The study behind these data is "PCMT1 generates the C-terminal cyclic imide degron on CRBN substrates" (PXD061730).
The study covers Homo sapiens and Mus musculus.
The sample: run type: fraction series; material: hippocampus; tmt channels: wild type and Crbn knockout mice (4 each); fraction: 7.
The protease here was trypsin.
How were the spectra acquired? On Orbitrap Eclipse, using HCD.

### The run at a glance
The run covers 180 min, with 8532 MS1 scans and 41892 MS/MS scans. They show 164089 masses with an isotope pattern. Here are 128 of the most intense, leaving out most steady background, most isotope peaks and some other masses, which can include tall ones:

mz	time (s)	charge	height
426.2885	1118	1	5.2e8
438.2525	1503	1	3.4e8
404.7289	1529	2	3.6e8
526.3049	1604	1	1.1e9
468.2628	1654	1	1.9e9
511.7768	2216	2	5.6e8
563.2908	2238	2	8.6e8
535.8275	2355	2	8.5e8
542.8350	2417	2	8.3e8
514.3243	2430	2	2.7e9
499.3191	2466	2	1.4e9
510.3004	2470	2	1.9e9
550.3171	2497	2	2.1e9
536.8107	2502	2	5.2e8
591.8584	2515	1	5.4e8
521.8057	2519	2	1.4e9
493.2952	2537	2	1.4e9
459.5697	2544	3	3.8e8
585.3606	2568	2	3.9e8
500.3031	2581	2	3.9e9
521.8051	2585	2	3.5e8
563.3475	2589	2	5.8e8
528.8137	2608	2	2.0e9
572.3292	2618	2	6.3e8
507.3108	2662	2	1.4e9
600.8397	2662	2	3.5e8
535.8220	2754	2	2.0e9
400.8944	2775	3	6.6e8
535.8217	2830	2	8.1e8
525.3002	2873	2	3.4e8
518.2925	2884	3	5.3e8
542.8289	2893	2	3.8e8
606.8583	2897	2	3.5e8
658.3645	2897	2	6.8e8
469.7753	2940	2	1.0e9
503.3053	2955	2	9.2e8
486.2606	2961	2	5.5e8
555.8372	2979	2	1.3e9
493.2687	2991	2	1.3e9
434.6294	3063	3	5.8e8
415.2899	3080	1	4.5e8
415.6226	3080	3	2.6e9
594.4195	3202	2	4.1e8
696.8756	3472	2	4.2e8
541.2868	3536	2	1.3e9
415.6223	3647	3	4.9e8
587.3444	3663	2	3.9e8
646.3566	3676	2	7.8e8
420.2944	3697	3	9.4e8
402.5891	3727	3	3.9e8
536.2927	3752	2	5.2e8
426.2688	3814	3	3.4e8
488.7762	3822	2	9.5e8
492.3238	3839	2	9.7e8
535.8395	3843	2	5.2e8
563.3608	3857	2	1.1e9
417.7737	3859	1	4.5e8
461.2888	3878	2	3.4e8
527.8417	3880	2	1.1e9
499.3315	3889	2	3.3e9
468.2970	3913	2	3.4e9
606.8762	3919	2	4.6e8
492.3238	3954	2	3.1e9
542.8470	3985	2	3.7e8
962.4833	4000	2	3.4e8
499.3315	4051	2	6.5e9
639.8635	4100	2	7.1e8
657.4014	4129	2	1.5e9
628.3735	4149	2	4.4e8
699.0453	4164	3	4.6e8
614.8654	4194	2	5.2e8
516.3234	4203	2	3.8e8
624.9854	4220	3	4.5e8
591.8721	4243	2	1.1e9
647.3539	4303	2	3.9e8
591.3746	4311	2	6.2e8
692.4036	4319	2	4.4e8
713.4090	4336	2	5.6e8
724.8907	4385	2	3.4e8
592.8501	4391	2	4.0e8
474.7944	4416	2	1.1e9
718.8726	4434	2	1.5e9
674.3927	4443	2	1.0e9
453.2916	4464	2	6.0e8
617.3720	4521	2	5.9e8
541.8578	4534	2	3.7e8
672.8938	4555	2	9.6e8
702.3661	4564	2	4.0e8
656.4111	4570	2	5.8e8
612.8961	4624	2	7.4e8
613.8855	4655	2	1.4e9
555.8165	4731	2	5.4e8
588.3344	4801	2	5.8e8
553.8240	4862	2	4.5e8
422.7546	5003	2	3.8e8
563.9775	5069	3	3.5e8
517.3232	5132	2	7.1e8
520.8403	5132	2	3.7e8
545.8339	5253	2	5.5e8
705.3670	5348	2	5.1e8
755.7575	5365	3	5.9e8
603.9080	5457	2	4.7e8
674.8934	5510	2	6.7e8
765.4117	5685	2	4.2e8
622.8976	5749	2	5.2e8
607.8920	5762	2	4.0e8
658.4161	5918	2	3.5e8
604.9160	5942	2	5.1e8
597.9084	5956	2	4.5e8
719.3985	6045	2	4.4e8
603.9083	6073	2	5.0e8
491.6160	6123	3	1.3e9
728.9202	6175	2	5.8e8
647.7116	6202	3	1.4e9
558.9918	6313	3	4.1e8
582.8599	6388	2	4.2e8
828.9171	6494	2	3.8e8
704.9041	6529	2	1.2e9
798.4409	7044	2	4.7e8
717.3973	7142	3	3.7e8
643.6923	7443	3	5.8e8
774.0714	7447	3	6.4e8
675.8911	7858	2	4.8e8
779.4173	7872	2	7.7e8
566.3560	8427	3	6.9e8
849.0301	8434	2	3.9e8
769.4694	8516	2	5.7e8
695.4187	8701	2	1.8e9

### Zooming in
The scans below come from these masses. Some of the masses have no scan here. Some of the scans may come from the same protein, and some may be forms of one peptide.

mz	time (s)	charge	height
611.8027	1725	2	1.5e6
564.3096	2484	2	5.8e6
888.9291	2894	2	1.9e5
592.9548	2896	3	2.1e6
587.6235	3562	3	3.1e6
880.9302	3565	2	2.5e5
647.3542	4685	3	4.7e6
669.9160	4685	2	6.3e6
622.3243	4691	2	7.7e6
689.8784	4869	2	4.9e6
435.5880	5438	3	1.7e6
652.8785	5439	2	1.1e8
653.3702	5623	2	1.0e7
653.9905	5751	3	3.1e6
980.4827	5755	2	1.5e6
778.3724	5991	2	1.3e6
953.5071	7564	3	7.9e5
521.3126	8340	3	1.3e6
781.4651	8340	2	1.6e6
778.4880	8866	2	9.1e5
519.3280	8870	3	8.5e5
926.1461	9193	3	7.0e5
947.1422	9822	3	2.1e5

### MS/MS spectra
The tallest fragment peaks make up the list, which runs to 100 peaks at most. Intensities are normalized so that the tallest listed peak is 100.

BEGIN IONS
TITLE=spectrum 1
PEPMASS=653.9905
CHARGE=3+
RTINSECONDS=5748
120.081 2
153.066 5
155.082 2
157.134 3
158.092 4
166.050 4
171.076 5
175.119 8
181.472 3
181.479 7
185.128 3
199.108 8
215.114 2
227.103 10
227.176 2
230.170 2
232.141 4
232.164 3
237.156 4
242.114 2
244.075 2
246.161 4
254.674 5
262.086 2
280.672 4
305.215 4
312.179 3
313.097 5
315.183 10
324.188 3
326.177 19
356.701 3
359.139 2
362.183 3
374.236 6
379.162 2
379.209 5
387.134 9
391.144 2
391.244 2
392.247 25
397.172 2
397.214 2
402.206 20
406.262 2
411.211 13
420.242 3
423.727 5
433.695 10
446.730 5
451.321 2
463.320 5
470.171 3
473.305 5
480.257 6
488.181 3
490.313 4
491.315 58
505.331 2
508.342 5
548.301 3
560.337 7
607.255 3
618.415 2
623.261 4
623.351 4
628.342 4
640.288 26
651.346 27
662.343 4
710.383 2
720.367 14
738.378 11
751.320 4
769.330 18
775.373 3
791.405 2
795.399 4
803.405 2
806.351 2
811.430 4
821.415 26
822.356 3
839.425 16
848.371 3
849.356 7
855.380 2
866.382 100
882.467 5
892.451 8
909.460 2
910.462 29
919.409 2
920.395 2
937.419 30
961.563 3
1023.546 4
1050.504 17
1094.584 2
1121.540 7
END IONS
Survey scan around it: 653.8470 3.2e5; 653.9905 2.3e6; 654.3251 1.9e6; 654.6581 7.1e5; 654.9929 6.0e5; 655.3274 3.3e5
Peaks accounted for:
ion	m/z
y1 +R	175.119
y2 +G	232.141
y3 +F	379.209
y4 +T	480.257
y5 +C(+57.02)	640.288
y6 +E	769.330
y7 +P	866.382
y7++	433.695
y8 +A	937.419
y9 +L	1050.504
y10 +A	1121.540
b1 +(+304.21)-S	392.247
b2 +V	491.315
b3 +C(+57.02)	651.346
b4 +S	738.378
b5 +T	839.425
b6 +A	910.462
b7 +L	1023.546
b8 +A	1094.584
y1-NH3	158.092
y2-NH3	215.114
y3-NH3	362.183
y5-NH3	623.261
y6-H2O	751.320
y7-H2O	848.371
y7-NH3	849.356
y8-H2O	919.409
y8-NH3	920.395
b2-H2O	473.305
b4-H2O	720.367
b5-H2O	821.415
b6-H2O	892.451
a2	463.320
a3	623.351
a4	710.383
a5	811.430
a6	882.467
AL-CO internal	157.134
AL internal	185.128
PE-CO internal	199.108
PE internal	227.103
C(+57.02)T-H2O internal	244.075
C(+57.02)T internal	262.086
PEC(+57.02) internal	387.134
PEC(+57.02)T internal	488.181
immonium F	120.081
cleaved tag	305.215
Candidate sequences: {"(+304.21)-SVC(+57.02)STALAPEC(+57.02)TFGR": "confident, 99%"}

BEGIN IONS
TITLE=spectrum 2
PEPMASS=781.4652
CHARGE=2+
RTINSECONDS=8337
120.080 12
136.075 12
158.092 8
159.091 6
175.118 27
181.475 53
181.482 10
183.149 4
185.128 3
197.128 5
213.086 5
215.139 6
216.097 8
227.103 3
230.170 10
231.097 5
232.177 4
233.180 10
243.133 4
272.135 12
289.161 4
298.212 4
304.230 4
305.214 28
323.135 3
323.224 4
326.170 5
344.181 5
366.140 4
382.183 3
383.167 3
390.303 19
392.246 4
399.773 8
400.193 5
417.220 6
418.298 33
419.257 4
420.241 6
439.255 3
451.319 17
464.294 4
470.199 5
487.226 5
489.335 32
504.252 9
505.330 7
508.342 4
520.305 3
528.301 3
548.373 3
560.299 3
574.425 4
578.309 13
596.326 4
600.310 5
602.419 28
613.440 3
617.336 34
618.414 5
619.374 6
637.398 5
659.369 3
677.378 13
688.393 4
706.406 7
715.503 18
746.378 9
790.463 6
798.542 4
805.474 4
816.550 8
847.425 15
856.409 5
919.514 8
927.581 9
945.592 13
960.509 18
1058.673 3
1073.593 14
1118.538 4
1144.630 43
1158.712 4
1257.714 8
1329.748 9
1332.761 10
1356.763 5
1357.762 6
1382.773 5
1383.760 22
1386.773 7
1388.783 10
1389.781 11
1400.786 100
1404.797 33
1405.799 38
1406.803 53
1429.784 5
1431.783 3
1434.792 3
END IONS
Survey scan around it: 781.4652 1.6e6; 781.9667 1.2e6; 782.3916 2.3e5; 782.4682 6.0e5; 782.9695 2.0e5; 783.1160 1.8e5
Peaks accounted for:
ion	m/z
y1 +R	175.118
y2 +N	289.161
y3 +Q	417.220
y4 +S	504.252
y5 +L	617.336
y6 +E	746.378
y7 +T	847.425
y8 +L	960.509
y9 +L	1073.593
y10 +A	1144.630
b1 +(+304.21)-L	418.298
b2 +A	489.335
b3 +L	602.419
b4 +L	715.503
b5 +T	816.550
b6 +E	945.592
b7 +L	1058.673
y1-NH3	158.092
y2-NH3	272.135
y3-NH3	400.193
y4-NH3	487.226
y5-NH3	600.310
b5-H2O	798.542
b6-H2O	927.581
a1	390.303
a3	574.425
ALL internal	298.212
LTE-H2O internal	326.170
LTE internal	344.181
cleaved tag	305.214
Candidate sequences: {"(+304.21)-LALLTELSQNR": "confident, 99%"}

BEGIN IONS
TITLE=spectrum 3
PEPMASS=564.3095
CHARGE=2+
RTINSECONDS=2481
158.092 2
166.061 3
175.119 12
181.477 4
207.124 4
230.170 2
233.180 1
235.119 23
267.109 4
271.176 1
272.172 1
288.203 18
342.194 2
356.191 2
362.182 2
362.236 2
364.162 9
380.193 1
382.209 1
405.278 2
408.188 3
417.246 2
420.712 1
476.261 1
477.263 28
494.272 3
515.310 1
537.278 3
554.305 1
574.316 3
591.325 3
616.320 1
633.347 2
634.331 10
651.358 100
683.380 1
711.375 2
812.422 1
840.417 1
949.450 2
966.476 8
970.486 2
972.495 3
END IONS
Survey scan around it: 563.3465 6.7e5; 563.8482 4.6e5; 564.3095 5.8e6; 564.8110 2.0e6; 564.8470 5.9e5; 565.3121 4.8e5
Peaks accounted for:
ion	m/z
y1 +R	175.119
y2 +L	288.203
y3 +E	417.246
y4 +H	554.305
y5 +P	651.358
b1 +(+304.21)-G	362.236
b2 +D	477.263
b3 +P	574.316
b4 +H	711.375
b4++	356.191
b5 +E	840.417
b5++	420.712
y1-NH3	158.092
y2-NH3	271.176
y4-NH3	537.278
y5-H2O	633.347
y5-NH3	634.331
a4	683.380
a5	812.422
PH-CO internal	207.124
PH internal	235.119
HE internal	267.109
HEL-H2O internal	362.182
PHE internal	364.162
HEL internal	380.193
Candidate sequences: {"(+304.21)-GDPHELR": "confident, 99%"}

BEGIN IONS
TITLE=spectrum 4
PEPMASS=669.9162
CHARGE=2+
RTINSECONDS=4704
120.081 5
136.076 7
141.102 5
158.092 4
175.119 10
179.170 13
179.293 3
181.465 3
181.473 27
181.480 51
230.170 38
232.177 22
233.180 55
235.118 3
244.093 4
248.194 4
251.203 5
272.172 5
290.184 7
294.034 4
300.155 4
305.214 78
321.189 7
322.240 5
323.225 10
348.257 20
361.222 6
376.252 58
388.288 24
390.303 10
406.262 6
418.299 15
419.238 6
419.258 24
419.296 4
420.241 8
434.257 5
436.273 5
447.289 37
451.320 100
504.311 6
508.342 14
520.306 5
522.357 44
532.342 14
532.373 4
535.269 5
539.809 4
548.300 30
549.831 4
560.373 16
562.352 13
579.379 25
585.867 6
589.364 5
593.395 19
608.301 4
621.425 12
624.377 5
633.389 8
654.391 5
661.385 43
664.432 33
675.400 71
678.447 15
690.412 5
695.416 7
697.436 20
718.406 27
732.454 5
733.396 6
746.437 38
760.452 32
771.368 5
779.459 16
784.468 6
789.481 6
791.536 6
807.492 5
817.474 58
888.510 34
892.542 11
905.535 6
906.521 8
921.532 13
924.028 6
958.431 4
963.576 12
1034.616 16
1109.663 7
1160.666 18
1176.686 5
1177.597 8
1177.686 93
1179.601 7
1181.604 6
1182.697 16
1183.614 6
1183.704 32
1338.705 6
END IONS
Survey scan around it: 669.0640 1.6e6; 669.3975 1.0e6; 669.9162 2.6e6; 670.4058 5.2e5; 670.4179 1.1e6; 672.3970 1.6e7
Peaks accounted for:
ion	m/z
y1 +K(+304.21)	451.320
y2 +A	522.357
y3 +A	593.395
y4 +A	664.432
y5 +D	779.459
y6 +L	892.542
y7 +A	963.576
b1 +(+304.21)-A	376.252
b2 +A	447.289
b3 +L	560.373
b4 +D	675.400
b5 +A	746.437
b6 +A	817.474
b7 +A	888.510
a1	348.257
a2	419.296
a3	532.373
a6	789.481
ALD internal	300.155
cleaved tag	305.214
Candidate sequences: {"(+304.21)-AALDAAAK(+304.21)": "confident, 99%"}

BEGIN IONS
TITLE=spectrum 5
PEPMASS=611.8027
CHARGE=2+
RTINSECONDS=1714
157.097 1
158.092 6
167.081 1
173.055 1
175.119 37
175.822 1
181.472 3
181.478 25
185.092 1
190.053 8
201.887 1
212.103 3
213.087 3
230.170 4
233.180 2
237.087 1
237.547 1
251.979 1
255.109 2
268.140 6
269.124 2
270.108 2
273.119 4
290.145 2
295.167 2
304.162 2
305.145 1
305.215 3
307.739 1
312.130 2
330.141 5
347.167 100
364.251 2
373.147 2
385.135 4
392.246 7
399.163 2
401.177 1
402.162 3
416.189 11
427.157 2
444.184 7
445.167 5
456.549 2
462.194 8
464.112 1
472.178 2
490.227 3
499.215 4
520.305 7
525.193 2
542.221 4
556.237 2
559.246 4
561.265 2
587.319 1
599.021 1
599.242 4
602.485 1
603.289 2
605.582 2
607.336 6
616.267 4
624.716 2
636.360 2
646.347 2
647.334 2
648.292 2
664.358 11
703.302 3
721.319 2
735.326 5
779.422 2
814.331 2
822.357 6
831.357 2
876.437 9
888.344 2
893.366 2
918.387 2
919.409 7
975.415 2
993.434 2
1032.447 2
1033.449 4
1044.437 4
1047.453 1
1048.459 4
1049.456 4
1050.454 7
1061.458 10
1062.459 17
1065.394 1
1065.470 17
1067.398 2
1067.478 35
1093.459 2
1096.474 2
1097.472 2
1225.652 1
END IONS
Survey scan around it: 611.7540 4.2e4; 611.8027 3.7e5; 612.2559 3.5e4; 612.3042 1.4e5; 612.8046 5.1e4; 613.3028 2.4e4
Peaks accounted for:
ion	m/z
y1 +R	175.119
y2 +D	290.145
y3 +G	347.167
y4 +N(+0.98)	462.194
y5 +P	559.246
y6 +G	616.267
y7 +S	703.302
y8 +Q	831.357
b1 +(+304.21)-S	392.246
b2 +Q	520.305
b3 +S	607.336
b4 +G	664.358
b6 +PN(+0.98)	876.437
y1-NH3	158.092
y2-NH3	273.119
y3-NH3	330.141
y4-H2O	444.184
y4-NH3	445.167
y5-NH3	542.221
y6-NH3	599.242
y8-NH3	814.331
b4-H2O	646.347
b4-NH3	647.334
a1	364.251
a4	636.360
precursor-NH3++	603.289
N(+0.98)G internal	173.055
PN(+0.98)-CO internal	185.092
PN(+0.98) internal	213.087
GPN(+0.98) internal	270.108
PN(+0.98)GD internal	385.135
cleaved tag	305.215
Candidate sequences: {"(+304.21)-SQSGPN(+0.98)GDR": "confident, 99%"}

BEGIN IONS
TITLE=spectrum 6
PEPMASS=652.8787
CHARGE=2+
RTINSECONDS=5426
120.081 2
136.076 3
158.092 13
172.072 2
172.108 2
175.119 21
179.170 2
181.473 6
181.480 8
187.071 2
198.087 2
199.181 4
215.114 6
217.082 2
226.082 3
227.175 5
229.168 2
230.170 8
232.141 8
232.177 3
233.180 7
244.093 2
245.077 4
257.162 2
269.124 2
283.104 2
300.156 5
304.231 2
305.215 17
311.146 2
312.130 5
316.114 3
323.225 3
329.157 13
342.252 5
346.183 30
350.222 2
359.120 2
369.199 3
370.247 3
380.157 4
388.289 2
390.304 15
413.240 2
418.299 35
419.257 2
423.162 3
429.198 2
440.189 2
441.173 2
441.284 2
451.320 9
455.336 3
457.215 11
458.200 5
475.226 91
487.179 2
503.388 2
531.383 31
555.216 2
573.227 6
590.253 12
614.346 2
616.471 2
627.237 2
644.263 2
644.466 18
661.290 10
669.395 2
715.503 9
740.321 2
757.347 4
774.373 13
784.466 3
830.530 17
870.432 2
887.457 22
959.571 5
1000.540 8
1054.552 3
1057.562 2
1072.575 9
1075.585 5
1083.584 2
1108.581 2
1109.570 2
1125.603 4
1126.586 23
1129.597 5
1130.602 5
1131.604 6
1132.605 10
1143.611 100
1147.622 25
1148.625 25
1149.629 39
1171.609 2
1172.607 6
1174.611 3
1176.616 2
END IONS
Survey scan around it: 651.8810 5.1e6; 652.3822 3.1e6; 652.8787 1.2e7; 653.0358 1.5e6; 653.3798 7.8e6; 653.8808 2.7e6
Peaks accounted for:
ion	m/z
y1 +R	175.119
y2 +G	232.141
y3 +N	346.183
y4 +E	475.226
y5 +D	590.253
y6 +A	661.290
y7 +L	774.373
y8 +L	887.457
b1 +(+304.21)-L	418.299
b2 +L	531.383
b3 +L	644.466
b4 +A	715.503
b5 +D	830.530
b6 +E	959.571
y1-NH3	158.092
y2-NH3	215.114
y3-NH3	329.157
y4-H2O	457.215
y4-NH3	458.200
y5-NH3	573.227
y6-NH3	644.263
y7-NH3	757.347
y8-NH3	870.432
a1	390.304
a2	503.388
a3	616.471
NG internal	172.072
AD internal	187.071
LL-CO internal	199.181
DE-CO internal	217.082
EN-H2O internal	226.082
LL internal	227.175
EN internal	244.093
DE internal	245.077
LAD internal	300.156
ADE internal	316.114
DEN internal	359.120
LLAD internal	413.240
LADE internal	429.198
cleaved tag	305.215
Candidate sequences: {"(+304.21)-LLLADENGR": "confident, 99%"}

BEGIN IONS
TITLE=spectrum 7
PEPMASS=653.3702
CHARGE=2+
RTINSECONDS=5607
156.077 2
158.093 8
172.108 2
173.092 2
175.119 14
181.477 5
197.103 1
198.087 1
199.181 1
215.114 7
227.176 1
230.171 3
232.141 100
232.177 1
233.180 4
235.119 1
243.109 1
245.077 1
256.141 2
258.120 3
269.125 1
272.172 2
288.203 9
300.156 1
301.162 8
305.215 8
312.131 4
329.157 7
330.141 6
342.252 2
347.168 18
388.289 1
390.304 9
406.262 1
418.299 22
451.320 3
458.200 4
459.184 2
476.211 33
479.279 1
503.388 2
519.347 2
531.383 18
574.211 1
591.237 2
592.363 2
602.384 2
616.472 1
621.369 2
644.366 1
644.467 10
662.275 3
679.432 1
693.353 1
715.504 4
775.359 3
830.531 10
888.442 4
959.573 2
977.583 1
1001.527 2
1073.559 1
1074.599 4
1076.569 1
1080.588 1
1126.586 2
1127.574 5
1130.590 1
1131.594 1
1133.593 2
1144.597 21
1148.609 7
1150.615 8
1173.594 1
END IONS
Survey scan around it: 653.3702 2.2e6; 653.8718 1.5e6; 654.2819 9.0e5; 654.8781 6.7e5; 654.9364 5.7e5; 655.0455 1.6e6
Relative to scan 6, this peptide measures about 0.98 Da heavier. The peaks in common include that scan's b1, b2, b3, b4, b5, b6, y1 and y2. Moved by the same mass: scan 6's y3 to 347.168, y4 to 476.211, y5 to 591.237, y6 to 662.275, y7 to 775.359.
Peaks accounted for:
ion	m/z
y1 +R	175.119
y2 +G	232.141
y3 +N(+0.98)	347.168
y4 +E	476.211
y5 +D	591.237
y6 +A	662.275
y7 +L	775.359
y8 +L	888.442
b1 +(+304.21)-L	418.299
b2 +L	531.383
b3 +L	644.467
b4 +A	715.504
b5 +D	830.531
b6 +E	959.573
b7 +N(+0.98)	1074.599
y1-NH3	158.093
y2-NH3	215.114
y3-H2O	329.157
y3-NH3	330.141
y4-H2O	458.200
y4-NH3	459.184
y5-NH3	574.211
a1	390.304
a2	503.388
a3	616.472
precursor-H2O++	644.366
LL-CO internal	199.181
LL internal	227.176
DE internal	245.077
LAD internal	300.156
cleaved tag	305.215
Candidate sequences: {"(+304.21)-LLLADEN(+0.98)GR": "confident, 99%"}

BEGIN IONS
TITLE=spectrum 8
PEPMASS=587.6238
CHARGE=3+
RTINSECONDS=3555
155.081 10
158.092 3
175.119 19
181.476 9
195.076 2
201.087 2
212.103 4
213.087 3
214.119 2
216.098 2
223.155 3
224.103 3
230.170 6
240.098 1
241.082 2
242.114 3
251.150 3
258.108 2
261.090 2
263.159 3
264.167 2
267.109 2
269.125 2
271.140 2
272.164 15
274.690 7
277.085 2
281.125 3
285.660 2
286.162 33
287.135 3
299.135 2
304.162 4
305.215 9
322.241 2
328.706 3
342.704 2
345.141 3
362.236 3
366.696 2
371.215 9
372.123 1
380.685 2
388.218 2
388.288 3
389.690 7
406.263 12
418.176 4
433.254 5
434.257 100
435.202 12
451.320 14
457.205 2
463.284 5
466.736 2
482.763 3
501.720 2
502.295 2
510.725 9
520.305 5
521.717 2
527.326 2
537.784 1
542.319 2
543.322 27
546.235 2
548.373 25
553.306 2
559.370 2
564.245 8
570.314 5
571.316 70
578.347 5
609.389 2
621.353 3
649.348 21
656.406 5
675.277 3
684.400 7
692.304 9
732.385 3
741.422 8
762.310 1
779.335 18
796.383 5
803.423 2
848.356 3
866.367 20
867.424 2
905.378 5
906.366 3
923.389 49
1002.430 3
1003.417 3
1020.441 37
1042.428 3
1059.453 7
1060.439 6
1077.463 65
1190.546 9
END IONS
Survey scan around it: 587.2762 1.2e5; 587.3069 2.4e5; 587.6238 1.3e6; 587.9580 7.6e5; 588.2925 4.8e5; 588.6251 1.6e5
Peaks accounted for:
ion	m/z
y1 +R	175.119
y2 +E	304.162
y3 +M	435.202
y4 +E	564.245
y5 +Q	692.304
y6 +S	779.335
y7 +S	866.367
y8 +G	923.389
y9 +P	1020.441
y9++	510.725
y10 +G	1077.463
y11 +L	1190.546
b1 +(+304.21)-E	434.257
b2 +H	571.316
b2++	286.162
b3 +L	684.400
b3++	342.704
b4 +G	741.422
b4++	371.215
y1-NH3	158.092
y2-NH3	287.135
y3-NH3	418.176
y4-H2O	546.235
y5-NH3	675.277
y6-NH3	762.310
y7-H2O	848.356
y8-H2O	905.378
y8-NH3	906.366
y9-H2O	1002.430
y9-NH3	1003.417
y9-H2O++	501.720
y10-H2O	1059.453
y10-NH3	1060.439
b2-H2O	553.306
b7-H2O++	482.763
a1	406.263
a2	543.322
a3	656.406
GP internal	155.081
GPG internal	212.103
SQ internal	216.098
HL-CO internal	223.155
PGS-H2O internal	224.103
QE-H2O internal	240.098
PGS internal	242.114
HL internal	251.150
QE internal	258.108
EM internal	261.090
GPGS internal	299.135
SQE internal	345.141
PGSSQ internal	457.205
cleaved tag	305.215
Candidate sequences: {"(+304.21)-EHLGPGSSQEMER": "confident, 99%"}

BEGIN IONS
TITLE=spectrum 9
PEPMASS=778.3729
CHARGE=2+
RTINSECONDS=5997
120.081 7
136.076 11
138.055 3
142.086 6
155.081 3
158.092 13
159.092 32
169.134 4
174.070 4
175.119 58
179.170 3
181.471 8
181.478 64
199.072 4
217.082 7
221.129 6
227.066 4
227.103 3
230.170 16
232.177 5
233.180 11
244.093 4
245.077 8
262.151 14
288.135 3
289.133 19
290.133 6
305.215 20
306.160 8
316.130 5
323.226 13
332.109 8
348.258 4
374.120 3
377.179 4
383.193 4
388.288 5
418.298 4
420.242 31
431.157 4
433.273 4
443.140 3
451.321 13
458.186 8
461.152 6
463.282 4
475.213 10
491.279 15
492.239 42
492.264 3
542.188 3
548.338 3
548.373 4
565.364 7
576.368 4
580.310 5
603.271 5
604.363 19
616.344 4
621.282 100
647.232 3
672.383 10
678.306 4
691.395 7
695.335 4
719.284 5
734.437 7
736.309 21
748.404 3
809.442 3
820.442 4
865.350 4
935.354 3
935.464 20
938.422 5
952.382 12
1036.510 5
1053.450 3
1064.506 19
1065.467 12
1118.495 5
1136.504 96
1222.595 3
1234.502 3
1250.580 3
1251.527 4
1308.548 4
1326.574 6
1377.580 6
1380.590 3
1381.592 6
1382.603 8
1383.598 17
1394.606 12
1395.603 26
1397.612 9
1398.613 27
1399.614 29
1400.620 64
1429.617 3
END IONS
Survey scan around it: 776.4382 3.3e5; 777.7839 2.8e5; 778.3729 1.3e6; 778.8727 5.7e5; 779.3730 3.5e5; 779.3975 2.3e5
Peaks accounted for:
ion	m/z
y1 +R	175.119
y2 +M	306.160
y3 +W	492.239
y4 +E	621.282
y5 +D	736.309
y6 +E	865.350
y7 +S	952.382
y8 +L	1065.467
y9 +A	1136.504
b1 +(+304.21)-D	420.242
b2 +A	491.279
b3 +L	604.363
b4 +S	691.395
b5 +E	820.442
b6 +D	935.464
b7 +E	1064.506
b8 +W	1250.580
y1-NH3	158.092
y2-NH3	289.133
y3-NH3	475.213
y4-H2O	603.271
y5-NH3	719.284
y7-NH3	935.354
y9-H2O	1118.495
a2	463.282
a3	576.368
a7	1036.510
a8	1222.595
SE-H2O internal	199.072
SE internal	217.082
ED-H2O internal	227.066
ED internal	245.077
EW-CO internal	288.135
EW internal	316.130
SED internal	332.109
EDE internal	374.120
DEW internal	431.157
SEDE internal	461.152
immonium W	159.092
cleaved tag	305.215
Candidate sequences: {"(+304.21)-DALSEDEWMR": "confident, 99%"}

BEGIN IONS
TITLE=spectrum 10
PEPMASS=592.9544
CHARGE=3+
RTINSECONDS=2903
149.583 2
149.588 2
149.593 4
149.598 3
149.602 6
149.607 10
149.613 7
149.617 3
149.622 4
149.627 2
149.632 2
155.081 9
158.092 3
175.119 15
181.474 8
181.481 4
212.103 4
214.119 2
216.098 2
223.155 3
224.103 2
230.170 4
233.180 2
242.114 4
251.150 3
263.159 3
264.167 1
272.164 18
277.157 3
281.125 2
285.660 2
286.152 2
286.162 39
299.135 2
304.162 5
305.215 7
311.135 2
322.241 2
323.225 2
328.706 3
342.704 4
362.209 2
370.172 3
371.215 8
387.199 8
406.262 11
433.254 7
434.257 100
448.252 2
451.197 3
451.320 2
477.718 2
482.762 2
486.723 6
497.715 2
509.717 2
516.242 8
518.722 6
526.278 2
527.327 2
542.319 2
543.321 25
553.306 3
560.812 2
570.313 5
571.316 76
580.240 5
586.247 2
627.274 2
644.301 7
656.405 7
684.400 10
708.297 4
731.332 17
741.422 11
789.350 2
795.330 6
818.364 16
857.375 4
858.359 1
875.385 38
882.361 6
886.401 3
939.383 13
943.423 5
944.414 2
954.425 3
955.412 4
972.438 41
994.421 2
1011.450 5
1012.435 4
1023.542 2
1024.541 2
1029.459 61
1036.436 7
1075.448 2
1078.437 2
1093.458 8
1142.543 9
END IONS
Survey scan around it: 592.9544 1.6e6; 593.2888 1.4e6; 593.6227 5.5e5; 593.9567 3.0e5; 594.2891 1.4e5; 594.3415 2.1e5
Compared with scan 8, this peptide measures about 15.99 Da heavier. The peaks in common include that scan's b2, b2++, b3, b3++, b4, b4++, y1 and y2. Moved by the same mass: scan 8's y3 to 451.197, y4 to 580.240, y5 to 708.297, y6 to 795.330, y7 to 882.361.
Peaks accounted for:
ion	m/z
y1 +R	175.119
y2 +E	304.162
y3 +M(+15.99)	451.197
y4 +E	580.240
y5 +Q	708.297
y6 +S	795.330
y7 +S	882.361
y8 +G	939.383
y9 +P	1036.436
y9++	518.722
y10 +G	1093.458
b1 +(+304.21)-E	434.257
b2 +H	571.316
b2++	286.162
b3 +L	684.400
b3++	342.704
b4 +G	741.422
b4++	371.215
b6++ +PG	448.252
y1-NH3	158.092
y2-H2O	286.152
y3-CH4SO	387.199
y4-CH4SO	516.242
y5-CH4SO	644.301
y6-CH4SO	731.332
y7-CH4SO	818.364
y8-CH4SO	875.385
y9-CH4SO	972.438
y9-CH4SO++	486.723
y9-H2O++	509.717
y10-CH4SO	1029.459
y10-H2O	1075.448
y11-CH4SO	1142.543
b2-H2O	553.306
b2-H2O++	277.157
b4-H2O++	362.209
b7-H2O++	482.762
b8-H2O++	526.278
a1	406.262
a2	543.321
a3	656.405
GP internal	155.081
GPG internal	212.103
SQ internal	216.098
HL-CO internal	223.155
PGS-H2O internal	224.103
PGS internal	242.114
HL internal	251.150
GPGS internal	299.135
PGSSQE internal	586.247
cleaved tag	305.215
Candidate sequences: {"(+304.21)-EHLGPGSSQEM(+15.99)ER": "confident, 99%"}

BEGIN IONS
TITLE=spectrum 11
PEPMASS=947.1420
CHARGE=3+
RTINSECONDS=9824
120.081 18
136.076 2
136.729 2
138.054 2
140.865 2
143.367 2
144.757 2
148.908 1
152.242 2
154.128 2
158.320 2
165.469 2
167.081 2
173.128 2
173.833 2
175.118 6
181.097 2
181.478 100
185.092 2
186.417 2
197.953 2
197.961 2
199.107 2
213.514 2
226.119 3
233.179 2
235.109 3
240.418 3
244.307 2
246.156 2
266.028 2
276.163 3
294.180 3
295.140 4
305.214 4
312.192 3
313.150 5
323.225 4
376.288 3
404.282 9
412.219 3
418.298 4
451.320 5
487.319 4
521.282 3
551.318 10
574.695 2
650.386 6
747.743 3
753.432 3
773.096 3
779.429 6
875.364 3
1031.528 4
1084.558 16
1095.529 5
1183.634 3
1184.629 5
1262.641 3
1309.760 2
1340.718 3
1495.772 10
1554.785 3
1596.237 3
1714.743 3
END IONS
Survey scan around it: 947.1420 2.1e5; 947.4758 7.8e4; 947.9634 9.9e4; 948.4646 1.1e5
Peaks accounted for:
ion	m/z
y1 +R	175.118
y2 +A	246.156
y9	1084.558
y10 +V	1183.634
y13 +PSQ	1495.772
b1 +(+304.21)-V	404.282
b2 +M(+15.99)	551.318
b3 +V	650.386
b4 +E	779.429
b7 +NSD	1095.529
b2-CH4SO	487.319
b7-CH4SO	1031.528
a1	376.288
PSQ-H2O internal	295.140
PSQ internal	313.150
PSQV internal	412.219
immonium F	120.081
cleaved tag	305.214
y10 13C	1184.629
Candidate sequences: {"(+304.21)-VM(+15.99)VENSDFTPSQVGC(+57.02)LFTFLAR with an M+1 precursor": "fairly confident, 90%"}

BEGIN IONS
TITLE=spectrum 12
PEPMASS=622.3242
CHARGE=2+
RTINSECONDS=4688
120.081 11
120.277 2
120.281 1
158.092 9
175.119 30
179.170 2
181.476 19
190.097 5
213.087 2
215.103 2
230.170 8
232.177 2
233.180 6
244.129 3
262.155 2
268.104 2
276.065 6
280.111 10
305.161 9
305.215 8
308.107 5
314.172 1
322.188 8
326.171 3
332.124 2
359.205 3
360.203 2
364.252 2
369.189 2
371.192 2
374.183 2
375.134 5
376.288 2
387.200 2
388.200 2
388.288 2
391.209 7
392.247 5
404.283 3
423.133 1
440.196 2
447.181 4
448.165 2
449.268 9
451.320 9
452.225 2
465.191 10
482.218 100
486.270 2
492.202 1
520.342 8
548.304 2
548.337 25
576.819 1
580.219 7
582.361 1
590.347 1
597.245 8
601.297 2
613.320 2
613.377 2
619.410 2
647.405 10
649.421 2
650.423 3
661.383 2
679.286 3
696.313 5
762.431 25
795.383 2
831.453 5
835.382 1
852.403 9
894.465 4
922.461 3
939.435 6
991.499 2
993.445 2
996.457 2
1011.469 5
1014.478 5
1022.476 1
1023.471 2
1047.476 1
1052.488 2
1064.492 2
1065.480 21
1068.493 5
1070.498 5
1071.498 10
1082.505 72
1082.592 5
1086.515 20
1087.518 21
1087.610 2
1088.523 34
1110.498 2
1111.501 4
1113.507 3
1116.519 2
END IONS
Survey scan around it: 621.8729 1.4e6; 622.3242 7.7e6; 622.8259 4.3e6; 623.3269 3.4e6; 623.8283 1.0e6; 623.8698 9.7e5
Peaks accounted for:
ion	m/z
y1 +R	175.119
y2 +F	322.188
y3 +C(+57.02)	482.218
y4 +D	597.245
y5 +V	696.313
y6 +V	795.383
y7 +G	852.403
b1 +(+304.21)-S	392.247
b2 +G	449.268
b3 +V	548.337
b4 +V	647.405
b5 +D	762.431
b6 +C(+57.02)	922.461
y1-NH3	158.092
y2-NH3	305.161
y3-NH3	465.191
y4-NH3	580.219
y5-NH3	679.286
y7-NH3	835.382
a1	364.252
a3	520.342
a4	619.410
a6	894.465
precursor-H2O++	613.320
VD internal	215.103
DC(+57.02) internal	276.065
C(+57.02)F-CO internal	280.111
C(+57.02)F internal	308.107
VVD internal	314.172
GVVD internal	371.192
VDC(+57.02) internal	375.134
DC(+57.02)F internal	423.133
immonium F	120.081
cleaved tag	305.215
Candidate sequences: {"(+304.21)-SGVVDC(+57.02)FR": "confident, 99%"}

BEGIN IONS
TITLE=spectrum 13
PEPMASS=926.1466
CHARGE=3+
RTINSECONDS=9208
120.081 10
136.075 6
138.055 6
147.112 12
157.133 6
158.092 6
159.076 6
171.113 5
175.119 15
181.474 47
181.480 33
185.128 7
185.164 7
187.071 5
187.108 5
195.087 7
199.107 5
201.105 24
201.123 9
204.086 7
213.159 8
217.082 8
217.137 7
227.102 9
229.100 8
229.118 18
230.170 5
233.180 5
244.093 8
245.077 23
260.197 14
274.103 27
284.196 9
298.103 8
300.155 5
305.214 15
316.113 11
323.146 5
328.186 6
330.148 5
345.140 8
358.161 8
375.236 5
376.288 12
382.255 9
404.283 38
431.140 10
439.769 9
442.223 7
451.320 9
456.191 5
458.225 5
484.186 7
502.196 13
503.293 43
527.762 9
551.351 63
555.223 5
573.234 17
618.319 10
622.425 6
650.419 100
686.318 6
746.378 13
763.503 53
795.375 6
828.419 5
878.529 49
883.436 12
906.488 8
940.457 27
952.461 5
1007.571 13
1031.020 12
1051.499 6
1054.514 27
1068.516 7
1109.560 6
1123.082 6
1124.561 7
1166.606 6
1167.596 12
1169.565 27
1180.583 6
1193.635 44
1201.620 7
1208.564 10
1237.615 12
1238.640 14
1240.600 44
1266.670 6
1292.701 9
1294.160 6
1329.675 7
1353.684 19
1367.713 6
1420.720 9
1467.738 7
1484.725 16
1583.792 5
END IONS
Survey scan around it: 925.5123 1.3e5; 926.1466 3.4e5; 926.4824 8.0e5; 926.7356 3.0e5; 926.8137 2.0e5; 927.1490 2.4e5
Peaks accounted for:
ion	m/z
y1 +R	175.119
y3 +SI	375.236
y4 +Q	503.293
y5 +D	618.319
y6 +Q	746.378
y7 +H	883.436
y7++	442.223
y8 +G	940.457
y9 +Q	1068.516
y10 +T	1169.565
y11 +A	1240.600
y12 +I	1353.684
y13 +M	1484.725
y14 +V	1583.792
b1 +(+304.21)-V	404.283
b2 +F	551.351
b3 +V	650.419
b4 +L	763.503
b5 +D	878.529
b6 +E	1007.571
b8 +AD	1193.635
b9 +V	1292.701
y1-NH3	158.092
y9-NH3	1051.499
a1	376.288
a3	622.425
IA-CO internal	157.133
AD-CO internal	159.076
IA internal	185.128
VL-CO internal	185.164
AD internal	187.071
GH internal	195.087
SI internal	201.123
VL internal	213.159
DE-CO internal	217.082
LD internal	229.118
QD internal	244.093
DE internal	245.077
DEA-H2O internal	298.103
DEA internal	316.113
QGH internal	323.146
VLD internal	328.186
LDE internal	358.161
DEAD internal	431.140
immonium F	120.081
cleaved tag	305.214
Candidate sequences: {"(+304.21)-VFVLDEADVMIATQGHQDQSIR": "confident, 99%"}

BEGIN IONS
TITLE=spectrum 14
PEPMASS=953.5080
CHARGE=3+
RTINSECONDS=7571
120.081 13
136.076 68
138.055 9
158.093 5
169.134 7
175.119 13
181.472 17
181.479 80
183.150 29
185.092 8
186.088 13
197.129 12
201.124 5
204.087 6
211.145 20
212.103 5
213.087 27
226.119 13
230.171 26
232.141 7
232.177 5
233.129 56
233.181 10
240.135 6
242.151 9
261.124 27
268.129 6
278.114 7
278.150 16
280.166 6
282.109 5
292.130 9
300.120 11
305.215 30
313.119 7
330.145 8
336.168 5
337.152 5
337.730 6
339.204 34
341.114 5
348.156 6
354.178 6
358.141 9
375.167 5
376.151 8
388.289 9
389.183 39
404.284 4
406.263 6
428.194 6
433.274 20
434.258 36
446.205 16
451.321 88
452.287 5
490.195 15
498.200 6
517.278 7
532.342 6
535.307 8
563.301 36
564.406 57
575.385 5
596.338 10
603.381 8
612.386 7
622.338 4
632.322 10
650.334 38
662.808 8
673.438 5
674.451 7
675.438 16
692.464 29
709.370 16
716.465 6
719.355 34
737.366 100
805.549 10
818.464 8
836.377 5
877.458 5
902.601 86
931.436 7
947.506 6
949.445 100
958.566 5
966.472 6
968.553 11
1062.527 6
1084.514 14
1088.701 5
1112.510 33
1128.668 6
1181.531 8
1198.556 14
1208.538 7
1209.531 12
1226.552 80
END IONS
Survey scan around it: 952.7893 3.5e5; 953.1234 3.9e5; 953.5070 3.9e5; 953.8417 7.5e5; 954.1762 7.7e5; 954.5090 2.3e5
Peaks accounted for:
ion	m/z
y1 +K(+304.21)	451.321
y2 +L	564.406
y3 +Q	692.464
y4 +L	805.549
y5 +P	902.601
y7 +SV	1088.701
b1 +(+304.21)-E	434.258
b2 +E	563.301
b3 +S	650.334
b4 +S	737.366
b6 +PD	949.445
b7 +Y	1112.510
b8 +N	1226.552
y3-H2O	674.451
y3-NH3	675.438
b3-H2O	632.322
b4-H2O	719.355
b6-H2O	931.436
b8-H2O	1208.538
b8-NH3	1209.531
a1	406.263
a2	535.307
a3	622.338
a4	709.370
a7	1084.514
a8	1198.556
precursor-H2O+++	947.506
QG-CO internal	158.093
VP-CO internal	169.134
PL-CO internal	183.150
SP internal	185.092
QG internal	186.088
VP internal	197.129
PL internal	211.145
NP internal	212.103
PD internal	213.087
PY-CO internal	233.129
LQ internal	242.151
PY internal	261.124
YN internal	278.114
SPD-H2O internal	282.109
YQ internal	292.130
SPD internal	300.120
PLQ internal	339.204
YNP internal	375.167
PDY internal	376.151
PYQ internal	389.183
PYQG internal	446.205
PLQL internal	452.287
PDYN internal	490.195
immonium Y	136.076
cleaved tag	305.215
Candidate sequences: {"(+304.21)-EESSPDYNPYQGVSVPLQLK(+304.21)": "confident, 99%"}

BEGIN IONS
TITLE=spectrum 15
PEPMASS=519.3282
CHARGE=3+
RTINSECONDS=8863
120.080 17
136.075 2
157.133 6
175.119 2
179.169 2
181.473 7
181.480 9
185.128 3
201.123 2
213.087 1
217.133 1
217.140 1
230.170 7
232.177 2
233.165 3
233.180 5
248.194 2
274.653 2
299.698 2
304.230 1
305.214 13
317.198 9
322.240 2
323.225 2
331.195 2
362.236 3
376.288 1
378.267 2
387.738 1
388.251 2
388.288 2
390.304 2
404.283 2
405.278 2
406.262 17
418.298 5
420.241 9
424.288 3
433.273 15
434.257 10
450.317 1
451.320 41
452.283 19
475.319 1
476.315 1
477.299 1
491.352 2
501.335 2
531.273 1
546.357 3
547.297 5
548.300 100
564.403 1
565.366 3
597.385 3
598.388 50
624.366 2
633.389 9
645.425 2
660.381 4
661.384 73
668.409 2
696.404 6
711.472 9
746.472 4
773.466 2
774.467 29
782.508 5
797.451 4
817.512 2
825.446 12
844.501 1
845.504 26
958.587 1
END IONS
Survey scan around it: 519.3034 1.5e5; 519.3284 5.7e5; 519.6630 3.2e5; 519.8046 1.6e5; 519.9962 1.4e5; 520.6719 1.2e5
Peaks accounted for:
ion	m/z
y1 +K(+304.21)	451.320
y2 +F	598.388
y2++	299.698
y3 +L	711.472
y4 +A	782.508
b1 +(+304.21)-Q	433.273
b2 +D	548.300
b3 +L	661.384
b4 +I	774.467
b5 +A	845.504
b6 +L	958.587
b2-NH3	531.273
a1	405.278
a3	633.389
a4	746.472
a5	817.512
IA-CO internal	157.133
IA internal	185.128
immonium F	120.080
cleaved tag	305.214
Candidate sequences: {"(+304.21)-QDLIALFK(+304.21)": "fairly confident, 85%", "(+304.21)-QDILAIFK(+304.21)": "doubtful, 15%"}

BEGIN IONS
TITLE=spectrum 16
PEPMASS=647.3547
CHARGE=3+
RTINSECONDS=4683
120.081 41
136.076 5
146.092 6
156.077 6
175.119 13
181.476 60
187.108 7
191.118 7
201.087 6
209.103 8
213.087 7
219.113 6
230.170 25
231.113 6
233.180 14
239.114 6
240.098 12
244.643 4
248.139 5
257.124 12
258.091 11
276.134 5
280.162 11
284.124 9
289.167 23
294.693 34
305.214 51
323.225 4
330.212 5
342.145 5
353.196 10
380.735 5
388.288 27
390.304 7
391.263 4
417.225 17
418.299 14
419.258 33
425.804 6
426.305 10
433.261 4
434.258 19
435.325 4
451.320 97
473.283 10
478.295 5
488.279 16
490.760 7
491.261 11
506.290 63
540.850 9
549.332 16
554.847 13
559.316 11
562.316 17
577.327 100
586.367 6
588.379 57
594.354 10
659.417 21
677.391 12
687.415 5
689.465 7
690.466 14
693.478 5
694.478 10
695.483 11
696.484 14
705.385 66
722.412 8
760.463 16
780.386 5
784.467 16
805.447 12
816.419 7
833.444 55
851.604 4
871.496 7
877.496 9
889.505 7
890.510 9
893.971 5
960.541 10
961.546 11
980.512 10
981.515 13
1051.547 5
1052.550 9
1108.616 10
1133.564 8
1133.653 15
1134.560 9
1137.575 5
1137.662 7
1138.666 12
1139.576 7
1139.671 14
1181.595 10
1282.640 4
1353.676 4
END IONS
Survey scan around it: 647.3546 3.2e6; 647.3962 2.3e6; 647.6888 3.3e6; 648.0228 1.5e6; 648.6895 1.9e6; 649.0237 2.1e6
Peaks accounted for:
ion	m/z
y1 +K(+304.21)	451.320
y2 +H	588.379
y2++	294.693
y3 +A	659.417
y3++	330.212
y4 +T	760.463
y4++	380.735
y5 +E	889.505
y6 +A	960.541
b1 +(+304.21)-N	419.258
b2 +S	506.290
b3 +A	577.327
b4 +Q	705.385
b5 +Q	833.444
b6 +F	980.512
b7 +A	1051.547
y5-H2O	871.496
b2-H2O	488.279
b3-H2O	559.316
b5-NH3	816.419
a1	391.263
a2	478.295
a3	549.332
a4	677.391
a5	805.447
FA-CO internal	191.118
AE internal	201.087
AH internal	209.103
FA internal	219.113
QF-CO internal	248.139
QQ internal	257.124
QF internal	276.134
immonium F	120.081
cleaved tag	305.214
y6 13C	961.546
Candidate sequences: {"(+304.21)-NSAQQFAETAHK(+304.21)": "confident, 99%"}

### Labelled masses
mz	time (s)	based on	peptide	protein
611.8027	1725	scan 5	(+304.21)-SQSGPN(+0.98)GDR	Scg2
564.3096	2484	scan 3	(+304.21)-GDPHELR	Slc25a12
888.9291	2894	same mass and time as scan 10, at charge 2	(+304.21)-EHLGPGSSQEM(+15.99)ER	Scg2
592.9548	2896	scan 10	(+304.21)-EHLGPGSSQEM(+15.99)ER	Scg2
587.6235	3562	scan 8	(+304.21)-EHLGPGSSQEMER	Scg2
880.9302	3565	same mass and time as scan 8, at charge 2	(+304.21)-EHLGPGSSQEMER	Scg2
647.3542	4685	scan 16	(+304.21)-NSAQQFAETAHK(+304.21)	Stxbp6
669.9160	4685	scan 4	(+304.21)-AALDAAAK(+304.21)	SMARCAL1
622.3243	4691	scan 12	(+304.21)-SGVVDC(+57.02)FR	Slc25a12
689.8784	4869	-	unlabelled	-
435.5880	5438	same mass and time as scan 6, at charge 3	(+304.21)-LLLADENGR	Slc25a12
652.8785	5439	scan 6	(+304.21)-LLLADENGR	Slc25a12
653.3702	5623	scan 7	(+304.21)-LLLADEN(+0.98)GR	Slc25a12
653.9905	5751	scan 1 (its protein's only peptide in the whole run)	(+304.21)-SVC(+57.02)STALAPEC(+57.02)TFGR	Dgkq (rests on one peptide)
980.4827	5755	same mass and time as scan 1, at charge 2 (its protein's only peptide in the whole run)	(+304.21)-SVC(+57.02)STALAPEC(+57.02)TFGR	Dgkq (rests on one peptide)
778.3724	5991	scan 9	(+304.21)-DALSEDEWMR	Scg2
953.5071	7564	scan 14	(+304.21)-EESSPDYNPYQGVSVPLQLK(+304.21)	Scg2
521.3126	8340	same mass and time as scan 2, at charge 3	(+304.21)-LALLTELSQNR	Vps8
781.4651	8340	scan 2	(+304.21)-LALLTELSQNR	Vps8
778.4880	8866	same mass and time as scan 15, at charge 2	(+304.21)-QDLIALFK(+304.21)	SMARCAL1 (or a close relative)
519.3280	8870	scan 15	(+304.21)-QDLIALFK(+304.21)	SMARCAL1 (or a close relative)
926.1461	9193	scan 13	(+304.21)-VFVLDEADVMIATQGHQDQSIR	Ddx19a (or a close relative)
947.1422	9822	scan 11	(+304.21)-VM(+15.99)VENSDFTPSQVGC(+57.02)LFTFLAR with an M+1 precursor	Vps8

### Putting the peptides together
- Scans 2 and 11: 2 peptides of Vacuolar protein sorting-associated protein 8 homolog (Vps8, Q0P5W1). These scans cover residues 817-838 and 1379-1389 of its 1427 residues.
- Scans 3, 6, 7 and 12: 3 peptides of Electrogenic aspartate/glutamate antiporter SLC25A12, mitochondrial (Slc25a12, Q8BH59). These scans cover residues 11-17, 507-515 and 558-565 of its 677 residues.
- Scans 4 and 15: 2 peptides of SWI/SNF-related matrix-associated actin-dependent regulator of chromatin subfamily A-like protein 1 (SMARCAL1, Q9NZC9, Homo sapiens). These scans cover residues 351-358 and 675-682 of its 954 residues. 1 of the peptides could also come from a close relative.
- Scans 5, 8, 9, 10 and 14: 4 peptides of Secretogranin-2 (Scg2, Q03517). These scans cover residues 72-91, 105-114, 328-336 and 549-561 of its 617 residues.